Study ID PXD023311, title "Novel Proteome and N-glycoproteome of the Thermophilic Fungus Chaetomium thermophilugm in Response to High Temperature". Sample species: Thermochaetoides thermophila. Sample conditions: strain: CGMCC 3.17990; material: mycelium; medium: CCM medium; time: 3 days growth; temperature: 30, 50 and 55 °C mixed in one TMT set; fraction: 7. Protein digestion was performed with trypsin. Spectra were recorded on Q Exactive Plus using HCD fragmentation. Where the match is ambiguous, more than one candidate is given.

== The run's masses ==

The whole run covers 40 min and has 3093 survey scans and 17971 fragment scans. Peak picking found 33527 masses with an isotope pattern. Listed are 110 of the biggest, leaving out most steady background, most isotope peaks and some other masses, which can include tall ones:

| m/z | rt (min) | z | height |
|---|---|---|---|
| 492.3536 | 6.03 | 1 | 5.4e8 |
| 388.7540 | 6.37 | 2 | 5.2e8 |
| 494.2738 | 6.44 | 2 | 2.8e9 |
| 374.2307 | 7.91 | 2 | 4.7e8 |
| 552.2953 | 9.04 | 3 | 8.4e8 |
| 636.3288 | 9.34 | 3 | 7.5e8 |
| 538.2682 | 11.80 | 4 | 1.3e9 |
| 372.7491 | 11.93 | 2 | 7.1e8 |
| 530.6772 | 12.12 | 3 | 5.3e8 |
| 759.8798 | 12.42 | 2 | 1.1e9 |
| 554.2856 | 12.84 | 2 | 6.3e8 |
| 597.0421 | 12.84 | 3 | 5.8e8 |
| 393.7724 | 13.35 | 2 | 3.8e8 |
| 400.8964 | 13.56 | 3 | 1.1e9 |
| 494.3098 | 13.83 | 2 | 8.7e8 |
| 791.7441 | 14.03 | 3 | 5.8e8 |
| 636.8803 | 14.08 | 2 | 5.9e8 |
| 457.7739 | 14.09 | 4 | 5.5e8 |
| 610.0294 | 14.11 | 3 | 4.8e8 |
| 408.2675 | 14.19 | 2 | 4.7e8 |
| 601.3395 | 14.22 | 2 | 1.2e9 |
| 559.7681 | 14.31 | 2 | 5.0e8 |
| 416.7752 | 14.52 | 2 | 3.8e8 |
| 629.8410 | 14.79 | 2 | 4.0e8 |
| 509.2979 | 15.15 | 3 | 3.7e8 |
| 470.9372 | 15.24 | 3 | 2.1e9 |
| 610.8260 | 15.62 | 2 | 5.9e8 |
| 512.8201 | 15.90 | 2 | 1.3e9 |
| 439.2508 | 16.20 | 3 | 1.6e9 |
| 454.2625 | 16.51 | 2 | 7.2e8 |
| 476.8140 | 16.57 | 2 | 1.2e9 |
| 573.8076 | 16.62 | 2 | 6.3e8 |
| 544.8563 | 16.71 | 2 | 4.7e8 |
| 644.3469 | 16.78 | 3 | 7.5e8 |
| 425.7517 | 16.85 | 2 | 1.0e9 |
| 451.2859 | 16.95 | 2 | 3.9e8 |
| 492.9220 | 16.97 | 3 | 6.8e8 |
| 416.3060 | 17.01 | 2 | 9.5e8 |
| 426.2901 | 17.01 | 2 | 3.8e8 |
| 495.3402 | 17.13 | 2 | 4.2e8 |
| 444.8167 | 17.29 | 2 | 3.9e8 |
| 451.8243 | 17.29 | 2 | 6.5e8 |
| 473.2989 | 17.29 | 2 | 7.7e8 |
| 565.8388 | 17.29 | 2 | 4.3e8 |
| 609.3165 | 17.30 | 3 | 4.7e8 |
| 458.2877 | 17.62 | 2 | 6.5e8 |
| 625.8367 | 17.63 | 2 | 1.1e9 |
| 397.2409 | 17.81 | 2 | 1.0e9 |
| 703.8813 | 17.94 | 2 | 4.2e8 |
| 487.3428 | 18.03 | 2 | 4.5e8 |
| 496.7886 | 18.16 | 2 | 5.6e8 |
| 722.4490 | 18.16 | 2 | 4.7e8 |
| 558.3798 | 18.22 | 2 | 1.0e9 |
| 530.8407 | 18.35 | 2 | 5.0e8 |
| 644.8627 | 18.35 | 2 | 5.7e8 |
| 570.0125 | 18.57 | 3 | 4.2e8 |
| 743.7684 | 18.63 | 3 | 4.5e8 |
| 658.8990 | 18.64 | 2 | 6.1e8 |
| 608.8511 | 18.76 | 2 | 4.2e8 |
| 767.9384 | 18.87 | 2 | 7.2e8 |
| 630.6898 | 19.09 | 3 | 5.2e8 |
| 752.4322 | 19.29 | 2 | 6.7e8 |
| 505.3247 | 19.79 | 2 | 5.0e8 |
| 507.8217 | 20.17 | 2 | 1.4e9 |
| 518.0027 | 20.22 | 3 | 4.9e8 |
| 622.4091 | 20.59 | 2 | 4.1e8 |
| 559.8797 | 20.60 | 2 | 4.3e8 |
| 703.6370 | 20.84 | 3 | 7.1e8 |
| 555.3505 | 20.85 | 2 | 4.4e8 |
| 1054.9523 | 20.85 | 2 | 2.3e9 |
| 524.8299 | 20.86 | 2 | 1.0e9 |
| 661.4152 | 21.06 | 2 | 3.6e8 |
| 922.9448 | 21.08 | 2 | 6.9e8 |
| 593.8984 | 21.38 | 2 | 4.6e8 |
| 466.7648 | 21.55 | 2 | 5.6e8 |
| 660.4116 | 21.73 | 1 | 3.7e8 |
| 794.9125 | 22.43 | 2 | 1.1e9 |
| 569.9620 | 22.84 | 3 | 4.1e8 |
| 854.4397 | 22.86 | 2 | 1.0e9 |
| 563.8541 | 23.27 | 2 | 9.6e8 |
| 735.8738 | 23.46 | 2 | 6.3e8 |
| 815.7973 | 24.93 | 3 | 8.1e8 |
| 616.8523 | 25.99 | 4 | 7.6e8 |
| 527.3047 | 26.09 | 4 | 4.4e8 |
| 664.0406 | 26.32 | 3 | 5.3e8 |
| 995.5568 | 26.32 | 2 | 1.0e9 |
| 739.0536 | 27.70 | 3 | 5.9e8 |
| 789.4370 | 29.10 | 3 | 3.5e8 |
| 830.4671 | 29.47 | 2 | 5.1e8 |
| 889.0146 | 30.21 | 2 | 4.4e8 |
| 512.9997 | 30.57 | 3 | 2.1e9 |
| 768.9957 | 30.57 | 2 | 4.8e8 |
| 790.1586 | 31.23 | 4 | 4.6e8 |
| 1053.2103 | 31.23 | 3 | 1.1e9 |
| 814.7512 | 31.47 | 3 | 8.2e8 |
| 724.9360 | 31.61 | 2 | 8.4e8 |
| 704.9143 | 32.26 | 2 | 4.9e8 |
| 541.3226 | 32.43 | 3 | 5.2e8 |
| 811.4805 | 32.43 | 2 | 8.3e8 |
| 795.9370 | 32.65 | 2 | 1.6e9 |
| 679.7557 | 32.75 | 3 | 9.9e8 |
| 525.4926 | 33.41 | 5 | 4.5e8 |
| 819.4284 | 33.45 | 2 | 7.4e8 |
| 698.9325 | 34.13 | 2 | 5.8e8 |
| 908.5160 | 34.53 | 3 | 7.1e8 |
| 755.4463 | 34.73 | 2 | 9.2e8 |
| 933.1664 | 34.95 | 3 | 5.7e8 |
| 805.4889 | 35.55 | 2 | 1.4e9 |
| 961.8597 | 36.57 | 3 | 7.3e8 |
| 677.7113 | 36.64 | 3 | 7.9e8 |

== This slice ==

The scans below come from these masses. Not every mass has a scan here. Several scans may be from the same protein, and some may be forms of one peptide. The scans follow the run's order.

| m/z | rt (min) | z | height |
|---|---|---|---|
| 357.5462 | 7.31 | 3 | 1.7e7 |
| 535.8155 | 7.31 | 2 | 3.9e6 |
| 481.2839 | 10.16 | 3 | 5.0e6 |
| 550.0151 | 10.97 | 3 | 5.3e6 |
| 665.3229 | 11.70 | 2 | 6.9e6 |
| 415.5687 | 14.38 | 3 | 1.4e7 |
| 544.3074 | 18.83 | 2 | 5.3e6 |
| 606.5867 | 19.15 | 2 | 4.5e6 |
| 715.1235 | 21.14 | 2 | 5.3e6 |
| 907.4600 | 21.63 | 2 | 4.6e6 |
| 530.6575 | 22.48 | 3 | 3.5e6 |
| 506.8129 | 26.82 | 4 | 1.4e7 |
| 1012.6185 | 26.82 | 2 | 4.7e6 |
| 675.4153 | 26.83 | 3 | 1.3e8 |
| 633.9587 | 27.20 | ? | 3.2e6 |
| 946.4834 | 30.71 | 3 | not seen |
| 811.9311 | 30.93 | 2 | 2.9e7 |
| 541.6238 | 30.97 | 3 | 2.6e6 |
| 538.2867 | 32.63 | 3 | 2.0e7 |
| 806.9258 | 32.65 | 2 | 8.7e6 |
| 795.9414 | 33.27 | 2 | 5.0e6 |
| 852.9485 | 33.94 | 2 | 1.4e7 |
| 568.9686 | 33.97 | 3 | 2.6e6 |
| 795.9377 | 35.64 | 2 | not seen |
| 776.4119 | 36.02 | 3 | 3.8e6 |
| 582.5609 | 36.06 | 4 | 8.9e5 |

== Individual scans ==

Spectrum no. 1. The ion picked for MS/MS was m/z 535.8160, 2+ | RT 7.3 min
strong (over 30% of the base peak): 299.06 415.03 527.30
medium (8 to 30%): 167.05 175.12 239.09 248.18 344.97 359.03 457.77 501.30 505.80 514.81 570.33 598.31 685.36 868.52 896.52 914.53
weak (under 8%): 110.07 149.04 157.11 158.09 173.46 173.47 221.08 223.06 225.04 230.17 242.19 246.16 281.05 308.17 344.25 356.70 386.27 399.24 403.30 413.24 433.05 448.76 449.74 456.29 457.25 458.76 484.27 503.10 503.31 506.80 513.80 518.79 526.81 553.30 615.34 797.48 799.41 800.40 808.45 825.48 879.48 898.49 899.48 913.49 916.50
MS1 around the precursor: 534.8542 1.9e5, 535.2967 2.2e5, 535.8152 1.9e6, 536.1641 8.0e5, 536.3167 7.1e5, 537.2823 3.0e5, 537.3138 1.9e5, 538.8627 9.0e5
Peak identities: y1-H2O = 157.11 | y1-NH3 = 158.09 | y1 = 175.12 | cleaved tag = 230.17 | y2 = 246.16 | b4 2+ = 356.70 | b1 = 386.27 | b5 2+ = 413.24 | b6 2+ = 448.76 | y4 = 456.29 | b2-NH3 = 484.27 | b2 = 501.30 | parent-H2O 2+ = 526.81 | parent-NH3 2+ = 527.30 | y5-NH3 = 553.30 | y5 = 570.33 | b3-NH3 = 598.31 | b3 = 615.34 | y6 = 685.36 | a5 = 797.48 | b5-NH3 = 808.45 | b5 = 825.48 | a6 = 868.52 | b6-NH3 = 879.48 | b6 = 896.52
Suggested sequence: [+229.1629]-RDNPIAR, confident, 99%
From: 2-oxoisovalerate dehydrogenase subunit alpha (CTHT_0043530, G0S8V2, Chaetomium thermophilum)

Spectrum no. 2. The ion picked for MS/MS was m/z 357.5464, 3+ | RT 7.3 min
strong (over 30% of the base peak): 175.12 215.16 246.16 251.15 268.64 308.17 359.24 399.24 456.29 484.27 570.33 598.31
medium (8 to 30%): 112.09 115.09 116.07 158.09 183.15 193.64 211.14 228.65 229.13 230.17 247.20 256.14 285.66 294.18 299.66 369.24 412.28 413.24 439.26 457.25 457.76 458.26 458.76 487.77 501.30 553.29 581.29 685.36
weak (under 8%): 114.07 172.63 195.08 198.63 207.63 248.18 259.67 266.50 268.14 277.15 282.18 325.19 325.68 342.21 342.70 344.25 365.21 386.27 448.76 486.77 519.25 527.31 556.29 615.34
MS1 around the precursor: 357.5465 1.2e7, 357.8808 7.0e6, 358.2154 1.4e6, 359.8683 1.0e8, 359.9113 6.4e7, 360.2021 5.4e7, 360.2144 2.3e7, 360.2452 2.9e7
The same neutral mass as scan 1, at another charge and at about the same time. The peaks in common include that scan's b3, b5 2+, b6 2+, y1, y2, y4, y5 and y6.
Peak identities: immonium R-NH3 = 112.09 | y1-NH3 = 158.09 | y1 = 175.12 | int. PI-CO = 183.15 | b1 2+ = 193.64 | int. PI = 211.14 | y4 2+ = 228.65 | y2-NH3 = 229.13 | cleaved tag = 230.17 | y2 = 246.16 | b2 2+ = 251.15 | int. PIA = 282.18 | b3-NH3 2+ = 299.66 | b3 2+ = 308.17 | int. NPI = 325.19 | y3-NH3 = 342.21 | y3 = 359.24 | b1 = 386.27 | b5 2+ = 413.24 | y4-NH3 = 439.26 | b6 2+ = 448.76 | y4 = 456.29 | b2-NH3 = 484.27 | b2 = 501.30 | y5 = 570.33 | b3-NH3 = 598.31 | b3 = 615.34 | y6 = 685.36
Suggested sequence: [+229.1629]-RDNPIAR, confident, 99%
From: 2-oxoisovalerate dehydrogenase subunit alpha (CTHT_0043530, G0S8V2, Chaetomium thermophilum)

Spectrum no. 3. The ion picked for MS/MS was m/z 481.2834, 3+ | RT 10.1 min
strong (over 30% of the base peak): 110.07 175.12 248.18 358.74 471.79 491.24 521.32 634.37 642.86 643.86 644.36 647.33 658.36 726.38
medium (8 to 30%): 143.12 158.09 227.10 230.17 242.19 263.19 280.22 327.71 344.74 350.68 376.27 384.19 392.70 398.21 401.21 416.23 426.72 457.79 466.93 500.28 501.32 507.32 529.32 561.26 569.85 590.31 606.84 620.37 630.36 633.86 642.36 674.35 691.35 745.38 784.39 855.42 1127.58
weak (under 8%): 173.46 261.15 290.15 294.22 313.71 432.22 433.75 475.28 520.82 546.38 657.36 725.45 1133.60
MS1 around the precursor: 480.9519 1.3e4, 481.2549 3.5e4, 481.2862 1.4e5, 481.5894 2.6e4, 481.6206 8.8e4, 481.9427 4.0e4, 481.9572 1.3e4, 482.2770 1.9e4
Peak identities: y1-NH3 = 158.09 | y1 = 175.12 | cleaved tag = 230.17 | b1 2+ = 294.22 | b2 2+ = 358.74 | y3-NH3 = 384.19 | y3 = 401.21 | b4 2+ = 471.79 | parent-H2O 3+ = 475.28 | y4 = 500.28 | b5 2+ = 521.32 | b6 2+ = 569.85 | b7 2+ = 634.37 | y6 = 726.38 | y7 = 855.42
Suggested sequence: [+229.1629]-K[+229.1629]EPEVPER, confident, 99%
From: Endodeoxyribonuclease-like protein (CTHT_0007060, G0RYK9, Chaetomium thermophilum)

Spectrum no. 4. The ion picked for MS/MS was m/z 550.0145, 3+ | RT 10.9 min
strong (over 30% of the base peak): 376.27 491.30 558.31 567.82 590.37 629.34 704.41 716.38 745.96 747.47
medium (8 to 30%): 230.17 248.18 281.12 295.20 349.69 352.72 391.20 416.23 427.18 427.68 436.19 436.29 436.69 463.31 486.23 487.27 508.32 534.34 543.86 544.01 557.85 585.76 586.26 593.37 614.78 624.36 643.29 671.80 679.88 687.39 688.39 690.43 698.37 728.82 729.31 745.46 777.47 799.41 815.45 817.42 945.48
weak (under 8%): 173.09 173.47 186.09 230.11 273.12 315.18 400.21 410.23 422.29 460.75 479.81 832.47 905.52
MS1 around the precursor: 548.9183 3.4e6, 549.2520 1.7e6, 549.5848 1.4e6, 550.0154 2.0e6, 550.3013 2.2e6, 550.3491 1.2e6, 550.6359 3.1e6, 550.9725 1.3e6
Peak identities: cleaved tag = 230.17 | y1 = 376.27 | b5 2+ = 436.29 | y2 = 463.31 | b6 2+ = 479.81 | b7 2+ = 508.32 | y3 = 534.34 | parent-H2O 3+ = 544.01 | b8 2+ = 557.85 | b9 2+ = 593.37 | y5 = 690.43 | y6 = 777.47 | y8 = 905.52
Suggested sequence: [+229.1629]-K[+229.1629]GVGASGVASK[+229.1629], probable, 90%
From: Uncharacterized protein (CTHT_0040850, G0SA34, Chaetomium thermophilum)
Probable second peptide in the scan: [+229.1629]-ADAAASTQNVDK[+229.1629] (3+, m/z 550.30): b2 = 416.23 | b3 = 487.27 | y2 = 491.30 | b4 = 558.31 | y3 = 590.37 | b5 = 629.34 | y4 = 704.41 | b6 = 716.38 | b7 = 817.42 | y5 = 832.47 | b8 = 945.48

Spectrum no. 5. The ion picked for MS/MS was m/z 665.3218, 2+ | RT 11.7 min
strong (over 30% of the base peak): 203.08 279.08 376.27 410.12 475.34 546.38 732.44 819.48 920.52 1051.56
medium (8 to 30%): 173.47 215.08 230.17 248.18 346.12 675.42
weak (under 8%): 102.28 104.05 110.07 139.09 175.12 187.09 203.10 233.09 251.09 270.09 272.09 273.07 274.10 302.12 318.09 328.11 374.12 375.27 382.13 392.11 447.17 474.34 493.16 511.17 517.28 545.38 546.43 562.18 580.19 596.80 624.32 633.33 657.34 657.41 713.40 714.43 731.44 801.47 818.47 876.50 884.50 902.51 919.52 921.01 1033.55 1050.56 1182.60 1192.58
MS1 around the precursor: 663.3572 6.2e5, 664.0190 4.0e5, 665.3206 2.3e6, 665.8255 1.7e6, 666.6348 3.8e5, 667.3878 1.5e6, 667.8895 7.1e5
Peak identities: immonium M = 104.05 | b2-CH4SO = 215.08 | cleaved tag = 230.17 | int. MT = 233.09 | a2 = 251.09 | int. SGE = 274.10 | b2 = 279.08 | b3-CH4SO = 346.12 | y1 = 376.27 | a3 = 382.13 | b3-H2O = 392.11 | b3 = 410.12 | b4-CH4SO = 447.17 | y2 = 475.34 | b4-H2O = 493.16 | b4 = 511.17 | y8-H2O 2+ = 517.28 | y3 = 546.38 | b5-H2O = 580.19 | y4-H2O = 657.41 | y4 = 675.42 | y5-H2O = 714.43 | y5 = 732.44 | y6-H2O = 801.47 | y6 = 819.48 | y7-H2O = 902.51 | y7 = 920.52 | y8-H2O = 1033.55 | y8 = 1051.56 | y9 = 1182.60
Suggested sequence: M[+15.9949]MMTSGEAVK[+229.1629], probable, 85% or MM[+15.9949]MTSGEAVK[+229.1629], unlikely, 10%
The fragments leave the site open.
From: ADP/ATP translocase (CTHT_0015330, G0S1Y8, Chaetomium thermophilum)

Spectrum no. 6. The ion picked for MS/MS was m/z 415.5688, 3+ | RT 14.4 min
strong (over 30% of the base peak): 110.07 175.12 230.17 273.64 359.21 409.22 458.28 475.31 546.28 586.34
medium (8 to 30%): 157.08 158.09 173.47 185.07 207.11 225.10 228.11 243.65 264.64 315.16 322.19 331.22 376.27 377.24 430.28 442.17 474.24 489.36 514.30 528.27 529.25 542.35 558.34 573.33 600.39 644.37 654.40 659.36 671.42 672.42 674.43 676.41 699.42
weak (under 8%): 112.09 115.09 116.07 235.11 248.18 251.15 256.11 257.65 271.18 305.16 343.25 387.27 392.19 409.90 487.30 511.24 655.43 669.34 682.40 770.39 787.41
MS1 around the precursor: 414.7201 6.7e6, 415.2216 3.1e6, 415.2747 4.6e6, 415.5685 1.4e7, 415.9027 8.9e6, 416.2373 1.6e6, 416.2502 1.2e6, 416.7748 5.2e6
Peak identities: immonium H = 110.07 | immonium R-NH3 = 112.09 | y1-NH3 = 158.09 | y1 = 175.12 | int. SF-CO = 207.11 | int. HS = 225.10 | cleaved tag = 230.17 | int. SF = 235.11 | int. LH = 251.15 | y4-H2O 2+ = 264.64 | y4 2+ = 273.64 | y2-NH3 = 305.16 | y2 = 322.19 | a1 = 331.22 | b1 = 359.21 | y3-NH3 = 392.19 | y3 = 409.22 | parent-NH3 3+ = 409.90 | a2 = 430.28 | b2 = 458.28 | y4-H2O = 528.27 | y4-NH3 = 529.25 | y4 = 546.28 | a3 = 558.34 | b3 = 586.34 | y5 = 659.36 | a4 = 671.42 | b4-NH3 = 682.40 | b4 = 699.42 | y6-NH3 = 770.39 | y6 = 787.41
Suggested sequence: [+229.1629]-EVQLHSFR, confident, 99%
From: Endodeoxyribonuclease-like protein (CTHT_0007060, G0RYK9, Chaetomium thermophilum)

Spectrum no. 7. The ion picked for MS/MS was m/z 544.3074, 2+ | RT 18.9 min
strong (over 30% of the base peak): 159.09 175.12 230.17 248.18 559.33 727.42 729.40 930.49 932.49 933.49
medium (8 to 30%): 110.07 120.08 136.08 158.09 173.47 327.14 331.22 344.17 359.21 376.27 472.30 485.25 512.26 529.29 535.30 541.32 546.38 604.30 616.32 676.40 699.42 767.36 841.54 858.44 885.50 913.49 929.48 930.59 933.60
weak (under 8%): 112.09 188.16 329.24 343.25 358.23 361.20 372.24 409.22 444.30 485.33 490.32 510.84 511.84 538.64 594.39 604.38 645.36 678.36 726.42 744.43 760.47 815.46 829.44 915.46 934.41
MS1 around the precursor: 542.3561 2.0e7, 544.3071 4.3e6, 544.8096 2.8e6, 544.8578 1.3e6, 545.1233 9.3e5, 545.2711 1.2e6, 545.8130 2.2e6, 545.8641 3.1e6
Peak identities: immonium R-NH3 = 112.09 | y1-NH3 = 158.09 | immonium W = 159.09 | y1 = 175.12 | cleaved tag = 230.17 | a1 = 331.22 | y2-NH3 = 344.17 | b1 = 359.21 | y2 = 361.20 | a2 = 444.30 | b2 = 472.30 | y4-NH3 = 512.26 | y4 = 529.29 | parent-H2O 2+ = 535.30 | b3-H2O = 541.32 | b3 = 559.33 | y5 = 616.32 | a5 = 699.42 | b5 = 727.42 | y6 = 729.40 | a6 = 885.50 | b6 = 913.49
Suggested sequence: [+229.1629]-ELSPAWR, confident, 98%
From: Uncharacterized protein (CTHT_0040850, G0SA34, Chaetomium thermophilum)

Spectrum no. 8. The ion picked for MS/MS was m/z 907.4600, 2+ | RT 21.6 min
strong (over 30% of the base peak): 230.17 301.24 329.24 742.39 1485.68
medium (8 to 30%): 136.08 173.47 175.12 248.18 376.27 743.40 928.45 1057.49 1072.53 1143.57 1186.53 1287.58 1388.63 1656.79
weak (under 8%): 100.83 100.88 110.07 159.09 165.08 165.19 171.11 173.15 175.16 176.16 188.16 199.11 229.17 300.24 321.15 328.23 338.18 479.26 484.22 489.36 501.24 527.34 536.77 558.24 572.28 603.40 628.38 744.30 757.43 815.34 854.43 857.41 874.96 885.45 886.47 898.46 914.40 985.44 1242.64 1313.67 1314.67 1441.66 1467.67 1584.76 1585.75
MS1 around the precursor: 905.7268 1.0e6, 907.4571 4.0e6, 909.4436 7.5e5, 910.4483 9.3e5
Peak identities: immonium Y = 136.08 | int. AV = 171.11 | y1 = 175.12 | int. PT = 199.11 | cleaved tag = 230.17 | a1 = 301.24 | y2-NH3 = 321.15 | b1 = 329.24 | y2 = 338.18 | y3-NH3 = 484.22 | y3 = 501.24 | b3 = 527.34 | int. PTTEE = 558.24 | y4 = 572.28 | b4 = 628.38 | y6 = 742.39 | b5 = 757.43 | y7 = 857.41 | b6 = 886.47 | parent-H2O 2+ = 898.46 | y8 = 928.45 | y9 = 1057.49 | b8 = 1072.53 | b9 = 1143.57 | y10 = 1186.53 | b10 = 1242.64 | y11 = 1287.58 | b11 = 1313.67 | b11 isotope = 1314.67 | y12 = 1388.63 | y13-H2O = 1467.67 | y13 = 1485.68
Suggested sequence: [+229.1629]-VPTTEEADAVAYYR, confident, 99%
From: Uncharacterized protein (CTHT_0040850, G0SA34, Chaetomium thermophilum)

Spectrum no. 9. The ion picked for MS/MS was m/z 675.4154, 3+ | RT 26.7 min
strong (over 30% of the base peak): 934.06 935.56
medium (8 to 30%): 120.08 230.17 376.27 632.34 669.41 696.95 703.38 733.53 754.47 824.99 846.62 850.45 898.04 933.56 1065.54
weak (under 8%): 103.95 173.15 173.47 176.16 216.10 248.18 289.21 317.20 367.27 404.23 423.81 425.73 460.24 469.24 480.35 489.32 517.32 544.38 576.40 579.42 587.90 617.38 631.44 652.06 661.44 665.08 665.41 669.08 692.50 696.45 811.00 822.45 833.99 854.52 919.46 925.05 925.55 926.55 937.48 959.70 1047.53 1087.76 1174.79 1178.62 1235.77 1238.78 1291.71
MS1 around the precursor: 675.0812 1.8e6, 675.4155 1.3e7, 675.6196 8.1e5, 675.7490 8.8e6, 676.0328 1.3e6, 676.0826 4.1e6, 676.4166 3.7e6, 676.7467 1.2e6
Peak identities: immonium F = 120.08 | int. SQ = 216.10 | cleaved tag = 230.17 | a1 = 289.21 | b1 = 317.20 | y2 2+ = 367.27 | y1 = 376.27 | b2 = 404.23 | y3 2+ = 423.81 | y4 2+ = 480.35 | a3 = 489.32 | b3 = 517.32 | y5 2+ = 544.38 | y6 2+ = 587.90 | b4 = 632.34 | y7 2+ = 661.44 | parent-H2O 3+ = 669.41 | y8 2+ = 696.95 | b5 = 703.38 | y2 = 733.53 | y9 2+ = 754.47 | y10 2+ = 811.00 | a6 = 822.45 | b11 2+ = 824.99 | y3 = 846.62 | b6 = 850.45 | y11 2+ = 854.52 | b7-H2O = 919.46 | b7 = 937.48 | y4 = 959.70 | b8-H2O = 1047.53 | b8 = 1065.54 | y5 = 1087.76 | y6 = 1174.79 | b9 = 1178.62 | b10 = 1291.71
Suggested sequence: [+229.1629]-SSIDAFSQIIK[+229.1629]K[+229.1629], confident, 99%
From: ADP/ATP translocase (CTHT_0015330, G0S1Y8, Chaetomium thermophilum)

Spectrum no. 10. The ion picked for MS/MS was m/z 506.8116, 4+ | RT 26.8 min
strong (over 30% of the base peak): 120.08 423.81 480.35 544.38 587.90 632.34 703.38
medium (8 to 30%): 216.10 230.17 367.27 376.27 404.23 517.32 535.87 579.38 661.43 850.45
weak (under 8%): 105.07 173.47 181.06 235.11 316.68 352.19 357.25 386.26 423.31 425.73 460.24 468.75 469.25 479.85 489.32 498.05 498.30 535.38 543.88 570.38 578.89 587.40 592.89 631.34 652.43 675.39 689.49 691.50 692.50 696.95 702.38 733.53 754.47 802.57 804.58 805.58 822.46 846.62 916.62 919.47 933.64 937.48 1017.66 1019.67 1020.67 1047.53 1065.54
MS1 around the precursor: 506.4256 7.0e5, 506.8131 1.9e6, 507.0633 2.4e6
The same neutral mass as scan 9, at another charge and at about the same time. The peaks in common include scan 9's y3, y3 2+, y4 2+, y5 2+, y6 2+, y7 2+, y8 2+ and y9 2+.
Peak identities: immonium F = 120.08 | int. SQ = 216.10 | cleaved tag = 230.17 | int. FS = 235.11 | y2 2+ = 367.27 | y1 = 376.27 | b2 = 404.23 | y3 2+ = 423.81 | y4 2+ = 480.35 | a3 = 489.32 | b3 = 517.32 | y5-NH3 2+ = 535.87 | y5 2+ = 544.38 | y6-H2O 2+ = 578.89 | y6-NH3 2+ = 579.38 | y6 2+ = 587.90 | b4 = 632.34 | y7-H2O 2+ = 652.43 | y7 2+ = 661.43 | a5 = 675.39 | y8 2+ = 696.95 | b5 = 703.38 | y2 = 733.53 | y9 2+ = 754.47 | a6 = 822.46 | y3 = 846.62 | b6 = 850.45 | b7-H2O = 919.47 | b7 = 937.48 | b8-H2O = 1047.53 | b8 = 1065.54
Suggested sequence: [+229.1629]-SSIDAFSQIIK[+229.1629]K[+229.1629], confident, 99%
From: ADP/ATP translocase (CTHT_0015330, G0S1Y8, Chaetomium thermophilum)

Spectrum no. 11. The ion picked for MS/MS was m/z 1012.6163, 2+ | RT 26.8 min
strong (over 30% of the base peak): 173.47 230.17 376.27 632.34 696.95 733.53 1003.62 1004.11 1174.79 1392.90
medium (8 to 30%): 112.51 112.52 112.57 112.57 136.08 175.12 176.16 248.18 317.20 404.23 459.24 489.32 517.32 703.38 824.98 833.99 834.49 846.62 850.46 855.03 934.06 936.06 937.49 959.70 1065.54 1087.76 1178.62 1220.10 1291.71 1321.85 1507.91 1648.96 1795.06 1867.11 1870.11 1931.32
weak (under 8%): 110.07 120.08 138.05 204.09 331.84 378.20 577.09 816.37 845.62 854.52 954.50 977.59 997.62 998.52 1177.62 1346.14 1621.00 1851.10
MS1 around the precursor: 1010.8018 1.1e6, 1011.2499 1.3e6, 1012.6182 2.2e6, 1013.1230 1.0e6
Same neutral mass as scan 10, at another charge and at about the same time. The peaks in common include that scan's b5, b6, b7, b8, y1, y2, y3 and y8 2+.
Peak identities: immonium F = 120.08 | cleaved tag = 230.17 | b1 = 317.20 | y1 = 376.27 | b2 = 404.23 | a3 = 489.32 | b3 = 517.32 | b4 = 632.34 | y8 2+ = 696.95 | b5 = 703.38 | y2 = 733.53 | b11 2+ = 824.98 | y3 = 846.62 | b6 = 850.46 | y11 2+ = 854.52 | y11 2+ isotope = 855.03 | b7 = 937.49 | y4 = 959.70 | parent-H2O 2+ = 1003.62 | parent-NH3 2+ = 1004.11 | b8 = 1065.54 | y5 = 1087.76 | y6 = 1174.79 | b9 = 1178.62 | b10 = 1291.71 | y7 = 1321.85 | y8 = 1392.90 | y9 = 1507.91 | y10 = 1621.00 | b11 = 1648.96
Suggested sequence: [+229.1629]-SSIDAFSQIIK[+229.1629]K[+229.1629], confident, 99%
From: ADP/ATP translocase (CTHT_0015330, G0S1Y8, Chaetomium thermophilum)

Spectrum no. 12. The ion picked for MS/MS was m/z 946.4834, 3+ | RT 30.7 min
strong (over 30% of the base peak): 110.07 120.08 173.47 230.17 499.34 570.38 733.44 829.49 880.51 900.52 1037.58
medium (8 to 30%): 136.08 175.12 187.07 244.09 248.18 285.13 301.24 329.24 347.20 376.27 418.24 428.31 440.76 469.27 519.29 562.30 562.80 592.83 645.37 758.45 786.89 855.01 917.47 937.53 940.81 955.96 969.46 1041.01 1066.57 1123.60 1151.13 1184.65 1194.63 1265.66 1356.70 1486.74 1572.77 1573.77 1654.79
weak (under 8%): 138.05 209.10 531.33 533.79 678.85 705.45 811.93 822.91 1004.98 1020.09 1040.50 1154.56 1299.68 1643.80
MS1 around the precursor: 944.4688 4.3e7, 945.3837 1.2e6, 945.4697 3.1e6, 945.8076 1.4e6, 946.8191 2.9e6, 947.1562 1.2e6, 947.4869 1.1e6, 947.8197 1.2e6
Peak identities: immonium H = 110.07 | immonium F = 120.08 | immonium Y = 136.08 | y1 = 175.12 | int. GE = 187.07 | int. HA = 209.10 | cleaved tag = 230.17 | int. GEG = 244.09 | int. FH = 285.13 | a1 = 301.24 | b1 = 329.24 | y3 = 347.20 | y4 = 418.24 | b2 = 428.31 | b3 = 499.34 | y10 2+ = 519.29 | y5 = 531.33 | b4 = 570.38 | y11 2+ = 592.83 | y6 = 645.37 | y13 2+ = 678.85 | a5 = 705.45 | b5 = 733.44 | y7 = 758.45 | y15 2+ = 786.89 | y8 = 829.49 | b6 = 880.51 | y9 = 900.52 | b7 = 937.53 | parent-NH3 3+ = 940.81 | b17 2+ = 969.46 | b18 2+ = 1004.98 | y10 = 1037.58 | b19 2+ = 1040.50 | b19 2+ isotope = 1041.01 | b8 = 1066.57 | b9 = 1123.60 | y11 = 1184.65 | b10 = 1194.63 | b11 = 1265.66 | y12 = 1299.68 | y13 = 1356.70 | y15 = 1572.77 | y15 isotope = 1573.77 | y16 = 1643.80
Suggested sequence: [+229.1629]-VVAAYFGEGAASEGDFHAALNIAATR, confident, 99%
From: 2-oxoisovalerate dehydrogenase subunit alpha (CTHT_0043530, G0S8V2, Chaetomium thermophilum)

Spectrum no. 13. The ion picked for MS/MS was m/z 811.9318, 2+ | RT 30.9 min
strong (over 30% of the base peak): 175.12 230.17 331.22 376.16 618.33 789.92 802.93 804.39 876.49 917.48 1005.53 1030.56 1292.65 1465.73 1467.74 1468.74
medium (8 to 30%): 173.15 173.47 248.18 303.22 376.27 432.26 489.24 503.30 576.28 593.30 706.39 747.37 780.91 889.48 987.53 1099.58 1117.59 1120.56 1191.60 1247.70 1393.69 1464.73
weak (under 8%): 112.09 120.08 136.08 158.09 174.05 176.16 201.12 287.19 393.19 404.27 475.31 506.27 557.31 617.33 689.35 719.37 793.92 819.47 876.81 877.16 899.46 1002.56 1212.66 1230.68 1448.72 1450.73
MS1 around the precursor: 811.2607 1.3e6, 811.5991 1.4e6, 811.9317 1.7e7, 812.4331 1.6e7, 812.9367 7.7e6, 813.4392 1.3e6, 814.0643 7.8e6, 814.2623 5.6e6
Peak identities: immonium R-NH3 = 112.09 | y1-NH3 = 158.09 | y1 = 175.12 | int. LS = 201.12 | cleaved tag = 230.17 | a1 = 303.22 | b1 = 331.22 | y2-NH3 = 376.16 | y2 = 393.19 | a2 = 404.27 | b2 = 432.26 | a3 = 475.31 | y3-NH3 = 489.24 | b3 = 503.30 | y3 = 506.27 | y4-NH3 = 576.28 | y4 = 593.30 | b4 = 618.33 | y5-NH3 = 689.35 | y5 = 706.39 | a5 = 719.37 | b5 = 747.37 | parent-H2O 2+ = 802.93 | b6 = 804.39 | y6 = 819.47 | y7 = 876.49 | a7 = 889.48 | b7-H2O = 899.46 | b7 = 917.48 | y8-H2O = 987.53 | a8 = 1002.56 | y8 = 1005.53 | b8 = 1030.56 | b9-H2O = 1099.58 | b9 = 1117.59 | y9 = 1120.56 | y10 = 1191.60 | b10-H2O = 1212.66 | b10 = 1230.68 | y11 = 1292.65
Suggested sequence: [+229.1629]-TTADEGLLSLW[+31.9898]R, probable, 90%
From: ADP/ATP translocase (CTHT_0015330, G0S1Y8, Chaetomium thermophilum)

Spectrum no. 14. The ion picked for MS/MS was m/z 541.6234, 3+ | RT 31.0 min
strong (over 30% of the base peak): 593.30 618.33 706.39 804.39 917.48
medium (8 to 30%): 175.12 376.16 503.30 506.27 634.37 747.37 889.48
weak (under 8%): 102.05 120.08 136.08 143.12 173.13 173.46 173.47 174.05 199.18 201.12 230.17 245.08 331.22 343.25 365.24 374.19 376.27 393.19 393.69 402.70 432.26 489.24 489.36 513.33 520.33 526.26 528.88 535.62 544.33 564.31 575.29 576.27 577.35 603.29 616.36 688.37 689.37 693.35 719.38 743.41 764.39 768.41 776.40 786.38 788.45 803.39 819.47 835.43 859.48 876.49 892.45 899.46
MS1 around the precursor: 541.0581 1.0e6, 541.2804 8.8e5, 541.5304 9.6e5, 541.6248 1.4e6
The same neutral mass as scan 13, in a different charge state and at about the same time. The peaks in common include that scan's b7, y1, y2, y3, y4, y5, y6 and y7.
Peak identities: immonium E = 102.05 | int. LS-CO = 173.13 | y1 = 175.12 | int. LS = 201.12 | cleaved tag = 230.17 | int. DE = 245.08 | b1 = 331.22 | y2-NH3 = 376.16 | y2 = 393.19 | b2 = 432.26 | y3-NH3 = 489.24 | b3 = 503.30 | y3 = 506.27 | parent-H2O 3+ = 535.62 | y4-H2O = 575.29 | y4-NH3 = 576.27 | y4 = 593.30 | b4 = 618.33 | y5-H2O = 688.37 | y5 = 706.39 | a5 = 719.38 | b5 = 747.37 | a6 = 776.40 | b6-H2O = 786.38 | b6 = 804.39 | y6 = 819.47 | y7 = 876.49 | a7 = 889.48 | b7-H2O = 899.46 | b7 = 917.48
Suggested sequence: [+229.1629]-TTADEGLLSLW[+31.9898]R, probable, 90%
From: ADP/ATP translocase (CTHT_0015330, G0S1Y8, Chaetomium thermophilum)

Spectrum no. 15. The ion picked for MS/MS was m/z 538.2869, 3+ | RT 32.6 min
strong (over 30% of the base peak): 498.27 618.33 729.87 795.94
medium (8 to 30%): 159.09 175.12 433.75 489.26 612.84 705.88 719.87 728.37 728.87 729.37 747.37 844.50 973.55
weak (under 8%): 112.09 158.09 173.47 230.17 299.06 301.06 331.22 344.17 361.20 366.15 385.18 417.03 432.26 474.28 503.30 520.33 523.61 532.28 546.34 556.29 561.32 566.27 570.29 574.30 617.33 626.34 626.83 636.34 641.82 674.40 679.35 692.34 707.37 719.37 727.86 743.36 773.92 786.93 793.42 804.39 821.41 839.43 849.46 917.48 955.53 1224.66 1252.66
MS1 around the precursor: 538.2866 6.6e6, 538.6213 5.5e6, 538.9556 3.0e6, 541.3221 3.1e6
Peak identities: no ion series assigned
Suggested sequence: no peptide assigned

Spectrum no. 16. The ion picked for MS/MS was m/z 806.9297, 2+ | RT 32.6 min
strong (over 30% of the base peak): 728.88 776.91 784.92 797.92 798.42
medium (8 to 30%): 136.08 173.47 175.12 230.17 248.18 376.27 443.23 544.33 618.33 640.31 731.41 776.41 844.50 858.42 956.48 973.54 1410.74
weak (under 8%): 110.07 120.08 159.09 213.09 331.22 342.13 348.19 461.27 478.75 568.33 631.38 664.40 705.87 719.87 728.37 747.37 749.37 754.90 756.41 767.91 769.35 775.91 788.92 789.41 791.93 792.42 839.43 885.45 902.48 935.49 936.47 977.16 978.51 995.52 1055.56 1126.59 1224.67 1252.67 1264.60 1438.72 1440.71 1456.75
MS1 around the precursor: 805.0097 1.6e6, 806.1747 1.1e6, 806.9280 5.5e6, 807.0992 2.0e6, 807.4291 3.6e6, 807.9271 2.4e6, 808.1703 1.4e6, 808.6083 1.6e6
Peak identities: immonium W = 159.09 | y1 = 175.12 | cleaved tag = 230.17 | b1 = 331.22 | b4 = 640.31 | b5 = 769.35 | parent-H2O 2+ = 797.92 | parent-NH3 2+ = 798.42 | y7 = 844.50 | y8 = 973.54 | a10 = 1224.67 | b10 = 1252.67 | a11 = 1410.74 | b11 = 1438.72
Suggested sequence: [+229.1629]-TTADEGLLSLWR, carrying a sodium ion in place of a proton (+21.982 Da) at an undetermined site, unlikely, 25%
From: ADP/ATP translocase (CTHT_0015330, G0S1Y8, Chaetomium thermophilum), if the peptide is right

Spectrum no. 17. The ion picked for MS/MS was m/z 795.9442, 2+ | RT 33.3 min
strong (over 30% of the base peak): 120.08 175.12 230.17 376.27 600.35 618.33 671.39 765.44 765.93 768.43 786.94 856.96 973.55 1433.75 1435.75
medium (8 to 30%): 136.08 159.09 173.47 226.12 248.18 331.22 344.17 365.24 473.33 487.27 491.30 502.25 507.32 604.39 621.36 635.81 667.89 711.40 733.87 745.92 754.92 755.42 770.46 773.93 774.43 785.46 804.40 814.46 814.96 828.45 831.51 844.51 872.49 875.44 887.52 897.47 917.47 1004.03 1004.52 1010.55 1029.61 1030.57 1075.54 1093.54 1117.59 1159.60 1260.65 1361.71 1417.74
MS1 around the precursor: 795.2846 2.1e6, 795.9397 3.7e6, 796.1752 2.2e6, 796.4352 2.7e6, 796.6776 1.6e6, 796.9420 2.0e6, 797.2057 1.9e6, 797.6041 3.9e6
Relative to scan 14, this peptide measures about 31.97 Da lighter. The peaks in common include that scan's b1, b4, b6, b7 and y1. Shifted by that mass: that scan's y7 to 844.51.
Peak identities: immonium W = 159.09 | y1 = 175.12 | cleaved tag = 230.17 | b1 = 331.22 | y2-NH3 = 344.17 | y8 2+ = 487.27 | b4 = 618.33 | y6-NH3 = 770.46 | parent-H2O 2+ = 786.94 | b6 = 804.40 | y7 = 844.51 | b7 = 917.47 | y8 = 973.55 | b8 = 1030.57 | b9 = 1117.59 | y10 = 1159.60 | y11 = 1260.65
Suggested sequence: [+229.1629]-TTADEGLLSLWR, probable, 90%
From: ADP/ATP translocase (CTHT_0015330, G0S1Y8, Chaetomium thermophilum)

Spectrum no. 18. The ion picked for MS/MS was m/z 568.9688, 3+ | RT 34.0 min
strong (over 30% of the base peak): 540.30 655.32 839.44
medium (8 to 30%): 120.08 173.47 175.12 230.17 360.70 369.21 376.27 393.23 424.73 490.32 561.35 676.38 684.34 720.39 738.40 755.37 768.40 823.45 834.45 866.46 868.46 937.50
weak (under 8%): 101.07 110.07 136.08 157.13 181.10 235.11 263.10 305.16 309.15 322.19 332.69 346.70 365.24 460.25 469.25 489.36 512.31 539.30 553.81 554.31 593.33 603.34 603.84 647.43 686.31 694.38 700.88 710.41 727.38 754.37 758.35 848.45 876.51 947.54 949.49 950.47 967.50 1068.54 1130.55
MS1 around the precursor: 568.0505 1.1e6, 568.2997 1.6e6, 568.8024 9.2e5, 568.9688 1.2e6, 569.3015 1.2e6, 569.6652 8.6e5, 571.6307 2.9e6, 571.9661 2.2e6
Peak identities: immonium Q = 101.07 | immonium F = 120.08 | immonium Y = 136.08 | y1 = 175.12 | cleaved tag = 230.17 | int. N[+0.9840]F-CO = 235.11 | int. N[+0.9840]F = 263.10 | y2-NH3 = 305.16 | y2 = 322.19 | a1 = 365.24 | b1 = 393.23 | a2 = 512.31 | b2 = 540.30 | y5 = 655.32 | a4 = 710.41 | b4-H2O = 720.39 | b4 = 738.40 | y6 = 768.40 | y7 = 839.44 | b5-H2O = 848.45 | b5 = 866.46 | b6 = 937.50 | y8-NH3 = 950.47 | y8 = 967.50 | y9 = 1068.54
Suggested sequence: [+229.1629]-YFPTQALN[+0.9840]FAFR, probable, 85%
From: ADP/ATP translocase (CTHT_0015330, G0S1Y8, Chaetomium thermophilum)

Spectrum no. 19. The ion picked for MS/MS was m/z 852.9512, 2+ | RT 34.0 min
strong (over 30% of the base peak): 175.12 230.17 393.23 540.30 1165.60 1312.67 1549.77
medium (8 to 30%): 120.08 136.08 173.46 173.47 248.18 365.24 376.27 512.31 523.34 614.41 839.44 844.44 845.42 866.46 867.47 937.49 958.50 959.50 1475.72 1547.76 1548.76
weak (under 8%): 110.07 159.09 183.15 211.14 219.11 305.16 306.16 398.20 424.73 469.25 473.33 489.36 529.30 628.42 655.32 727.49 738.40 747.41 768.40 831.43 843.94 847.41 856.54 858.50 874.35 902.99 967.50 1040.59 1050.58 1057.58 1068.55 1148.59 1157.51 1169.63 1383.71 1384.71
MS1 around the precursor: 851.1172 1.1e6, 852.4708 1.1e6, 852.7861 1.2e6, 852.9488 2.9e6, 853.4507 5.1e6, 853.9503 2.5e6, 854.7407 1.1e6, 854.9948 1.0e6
Same neutral mass as scan 18, at another charge and at about the same time. Recurring here: scan 18's b5, b6, y1, y5, y6, y7, y8 and y9.
Peak identities: immonium F = 120.08 | immonium Y = 136.08 | y1 = 175.12 | int. FA = 219.11 | cleaved tag = 230.17 | y2-NH3 = 305.16 | a1 = 365.24 | b1 = 393.23 | int. PTQA = 398.20 | a2 = 512.31 | b2 = 540.30 | y5 = 655.32 | b4 = 738.40 | y6 = 768.40 | y7 = 839.44 | parent-H2O 2+ = 843.94 | parent-NH3 2+ = 844.44 | b5 = 866.46 | b6 = 937.49 | y8 = 967.50 | b7 = 1050.58 | y9 = 1068.55 | b8-NH3 = 1148.59 | b8 = 1165.60 | b9 = 1312.67 | b10 = 1383.71 | b10 isotope = 1384.71
Suggested sequence: [+229.1629]-YFPTQALN[+0.9840]FAFR, likely, 80%
From: ADP/ATP translocase (CTHT_0015330, G0S1Y8, Chaetomium thermophilum), if the peptide is right

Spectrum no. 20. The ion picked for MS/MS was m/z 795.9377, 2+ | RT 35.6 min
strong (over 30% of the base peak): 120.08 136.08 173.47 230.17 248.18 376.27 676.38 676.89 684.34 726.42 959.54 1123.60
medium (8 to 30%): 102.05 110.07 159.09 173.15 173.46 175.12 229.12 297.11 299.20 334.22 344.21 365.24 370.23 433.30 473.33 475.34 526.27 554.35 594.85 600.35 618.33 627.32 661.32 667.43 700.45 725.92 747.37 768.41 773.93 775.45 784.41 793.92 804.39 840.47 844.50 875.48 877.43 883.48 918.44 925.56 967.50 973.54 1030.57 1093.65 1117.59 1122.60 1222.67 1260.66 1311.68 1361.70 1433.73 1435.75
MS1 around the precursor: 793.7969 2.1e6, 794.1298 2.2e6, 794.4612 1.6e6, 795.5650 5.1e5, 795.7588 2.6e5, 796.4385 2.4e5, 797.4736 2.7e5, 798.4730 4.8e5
The same precursor as scan 17, but 2 min later. Shared peaks include that scan's b4, b6, b8, b9, y1, y7, y8 and y11.
Peak identities: immonium E = 102.05 | immonium W = 159.09 | y1 = 175.12 | cleaved tag = 230.17 | b4 = 618.33 | b5 = 747.37 | b6 = 804.39 | y7 = 844.50 | y8 = 973.54 | b8 = 1030.57 | b9 = 1117.59 | y11 = 1260.66
Suggested sequence: [+229.1629]-TTADEGLLSLWR, probable, 90%
From: ADP/ATP translocase (CTHT_0015330, G0S1Y8, Chaetomium thermophilum)

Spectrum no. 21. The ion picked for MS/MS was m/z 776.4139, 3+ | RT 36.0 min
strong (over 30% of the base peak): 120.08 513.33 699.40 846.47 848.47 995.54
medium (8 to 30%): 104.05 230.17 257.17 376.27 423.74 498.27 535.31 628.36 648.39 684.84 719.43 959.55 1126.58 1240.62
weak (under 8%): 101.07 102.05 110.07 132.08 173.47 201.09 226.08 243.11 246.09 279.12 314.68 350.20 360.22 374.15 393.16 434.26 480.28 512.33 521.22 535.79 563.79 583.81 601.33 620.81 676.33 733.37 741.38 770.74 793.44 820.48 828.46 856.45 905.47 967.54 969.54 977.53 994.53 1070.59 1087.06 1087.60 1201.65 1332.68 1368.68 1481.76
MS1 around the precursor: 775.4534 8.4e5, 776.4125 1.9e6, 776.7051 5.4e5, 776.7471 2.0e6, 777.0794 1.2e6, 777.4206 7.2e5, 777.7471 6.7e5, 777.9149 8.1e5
Peak identities: immonium Q = 101.07 | immonium E = 102.05 | immonium M = 104.05 | immonium H = 110.07 | immonium F = 120.08 | int. AE = 201.09 | cleaved tag = 230.17 | int. NQ = 243.11 | int. MN = 246.09 | y2 2+ = 257.17 | int. FM = 279.12 | y3 2+ = 314.68 | y4 2+ = 350.20 | int. MNQ = 374.15 | y1 = 376.27 | int. FMN = 393.16 | y5 2+ = 423.74 | b2 = 434.26 | y6 2+ = 480.28 | y2 = 513.33 | int. FMNQ = 521.22 | b3 = 535.31 | y7-NH3 2+ = 535.79 | y8 2+ = 601.33 | y3 = 628.36 | b4 = 648.39 | y4 = 699.40 | b5 = 719.43 | parent-NH3 3+ = 770.74 | a6 = 820.48 | y5 = 846.47 | b6 = 848.47 | y6 = 959.55 | a7 = 967.54 | b7-H2O = 977.53 | b7 = 995.54 | y7-NH3 = 1070.59 | y7 = 1087.60 | b8 = 1126.58 | y8 = 1201.65 | b9 = 1240.62 | y9 = 1332.68 | b10 = 1368.68 | b11 = 1481.76
Suggested sequence: [+229.1629]-GFTLAEFMNQLFAN[+0.9840]HK[+229.1629], confident, 99%
From: 2-oxoisovalerate dehydrogenase subunit alpha (CTHT_0043530, G0S8V2, Chaetomium thermophilum)

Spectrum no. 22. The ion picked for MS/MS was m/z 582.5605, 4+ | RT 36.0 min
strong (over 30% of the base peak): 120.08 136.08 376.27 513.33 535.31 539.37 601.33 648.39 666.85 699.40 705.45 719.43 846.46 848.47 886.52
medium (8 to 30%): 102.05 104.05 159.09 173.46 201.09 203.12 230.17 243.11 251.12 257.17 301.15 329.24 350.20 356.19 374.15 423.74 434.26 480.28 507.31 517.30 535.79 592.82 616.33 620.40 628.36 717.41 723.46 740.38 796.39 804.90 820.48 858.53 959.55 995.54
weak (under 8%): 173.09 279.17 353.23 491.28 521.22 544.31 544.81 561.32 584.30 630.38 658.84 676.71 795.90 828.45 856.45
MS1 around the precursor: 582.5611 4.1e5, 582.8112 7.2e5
The same neutral mass as scan 21, in a different charge state and at about the same time. Shared peaks include scan 21's y3, y4, y4 2+, y5, y5 2+, y6, y6 2+ and y8 2+.
Peak identities: immonium E = 102.05 | immonium M = 104.05 | immonium F = 120.08 | int. AE-CO = 173.09 | int. AE = 201.09 | cleaved tag = 230.17 | int. NQ = 243.11 | y2 2+ = 257.17 | y4 2+ = 350.20 | int. NQL = 356.19 | int. MNQ = 374.15 | y1 = 376.27 | y5 2+ = 423.74 | b2 = 434.26 | y6 2+ = 480.28 | a3 = 507.31 | y2 = 513.33 | b3-H2O = 517.30 | int. FMNQ = 521.22 | b3 = 535.31 | y7-NH3 2+ = 535.79 | y7 2+ = 544.31 | y7 2+ isotope = 544.81 | y8-NH3 2+ = 592.82 | y8 2+ = 601.33 | a4 = 620.40 | y3 = 628.36 | b4-H2O = 630.38 | b4 = 648.39 | y9 2+ = 666.85 | y4 = 699.40 | b5 = 719.43 | y10 2+ = 740.38 | y11-H2O 2+ = 795.90 | y11-NH3 2+ = 796.39 | y11 2+ = 804.90 | a6 = 820.48 | y5 = 846.46 | b6 = 848.47 | y6 = 959.55 | b7 = 995.54
Suggested sequence: [+229.1629]-GFTLAEFMNQLFAN[+0.9840]HK[+229.1629], confident, 99%
From: 2-oxoisovalerate dehydrogenase subunit alpha (CTHT_0043530, G0S8V2, Chaetomium thermophilum)

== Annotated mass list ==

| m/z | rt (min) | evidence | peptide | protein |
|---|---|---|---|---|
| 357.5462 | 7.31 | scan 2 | [+229.1629]-RDNPIAR | 2-oxoisovalerate dehydrogenase subunit alpha (G0S8V2) |
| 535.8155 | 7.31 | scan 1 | [+229.1629]-RDNPIAR | 2-oxoisovalerate dehydrogenase subunit alpha (G0S8V2) |
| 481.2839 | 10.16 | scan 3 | [+229.1629]-K[+229.1629]EPEVPER | Endodeoxyribonuclease-like protein (G0RYK9) |
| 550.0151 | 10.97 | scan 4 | [+229.1629]-K[+229.1629]GVGASGVASK[+229.1629] | Uncharacterized protein (G0SA34) |
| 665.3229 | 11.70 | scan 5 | M[+15.9949]MMTSGEAVK[+229.1629] (site uncertain) | ADP/ATP translocase (G0S1Y8) |
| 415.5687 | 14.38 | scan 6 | [+229.1629]-EVQLHSFR | Endodeoxyribonuclease-like protein (G0RYK9) |
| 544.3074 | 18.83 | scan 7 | [+229.1629]-ELSPAWR | Uncharacterized protein (G0SA34) |
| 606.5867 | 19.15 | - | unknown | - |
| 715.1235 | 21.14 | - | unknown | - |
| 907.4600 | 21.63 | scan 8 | [+229.1629]-VPTTEEADAVAYYR | Uncharacterized protein (G0SA34) |
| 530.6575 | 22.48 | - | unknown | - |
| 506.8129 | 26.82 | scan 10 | [+229.1629]-SSIDAFSQIIK[+229.1629]K[+229.1629] | ADP/ATP translocase (G0S1Y8) |
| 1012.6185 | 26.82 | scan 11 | [+229.1629]-SSIDAFSQIIK[+229.1629]K[+229.1629] | ADP/ATP translocase (G0S1Y8) |
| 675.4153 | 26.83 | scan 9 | [+229.1629]-SSIDAFSQIIK[+229.1629]K[+229.1629] | ADP/ATP translocase (G0S1Y8) |
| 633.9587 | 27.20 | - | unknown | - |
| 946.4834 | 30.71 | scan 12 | [+229.1629]-VVAAYFGEGAASEGDFHAALNIAATR | 2-oxoisovalerate dehydrogenase subunit alpha (G0S8V2) |
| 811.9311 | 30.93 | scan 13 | [+229.1629]-TTADEGLLSLW[+31.9898]R | ADP/ATP translocase (G0S1Y8) |
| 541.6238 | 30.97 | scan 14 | [+229.1629]-TTADEGLLSLW[+31.9898]R | ADP/ATP translocase (G0S1Y8) |
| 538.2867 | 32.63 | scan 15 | unknown | - |
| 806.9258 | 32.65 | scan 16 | [+229.1629]-TTADEGLLSLWR with a sodium ion in place of a proton (+21.982 Da); the site is not settled (only a guess) | ADP/ATP translocase (G0S1Y8), if the peptide is right |
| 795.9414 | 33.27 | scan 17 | [+229.1629]-TTADEGLLSLWR | ADP/ATP translocase (G0S1Y8) |
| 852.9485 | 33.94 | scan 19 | [+229.1629]-YFPTQALN[+0.9840]FAFR (uncertain) | ADP/ATP translocase (G0S1Y8), if the peptide is right |
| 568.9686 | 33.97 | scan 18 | [+229.1629]-YFPTQALN[+0.9840]FAFR | ADP/ATP translocase (G0S1Y8) |
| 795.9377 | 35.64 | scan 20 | [+229.1629]-TTADEGLLSLWR | ADP/ATP translocase (G0S1Y8) |
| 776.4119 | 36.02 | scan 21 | [+229.1629]-GFTLAEFMNQLFAN[+0.9840]HK[+229.1629] | 2-oxoisovalerate dehydrogenase subunit alpha (G0S8V2) |
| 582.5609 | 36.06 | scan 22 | [+229.1629]-GFTLAEFMNQLFAN[+0.9840]HK[+229.1629] | 2-oxoisovalerate dehydrogenase subunit alpha (G0S8V2) |

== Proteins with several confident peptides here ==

- Scans 1, 2, 12, 21 and 22: 3 peptides of 2-oxoisovalerate dehydrogenase subunit alpha (CTHT_0043530, G0S8V2, Chaetomium thermophilum). These scans cover residues 173-188, 242-267 and 369-375 of its 508 residues.
- Scans 3 and 6: 2 peptides of Endodeoxyribonuclease-like protein (CTHT_0007060, G0RYK9, Chaetomium thermophilum). These scans cover residues 192-199 and 347-354 of its 412 residues.
- Scans 4, 7 and 8: 3 peptides of Uncharacterized protein (CTHT_0040850, G0SA34, Chaetomium thermophilum). These scans cover residues 100-113, 267-273 and 412-422 of its 424 residues.
- Scans 5, 9, 10, 11, 13, 14, 17, 18 and 20: 4 peptides of ADP/ATP translocase (CTHT_0015330, G0S1Y8, Chaetomium thermophilum). These scans cover residues 69-80, 89-100, 248-257 and 260-271 of its 315 residues. Scans 16 and 19 may belong here too.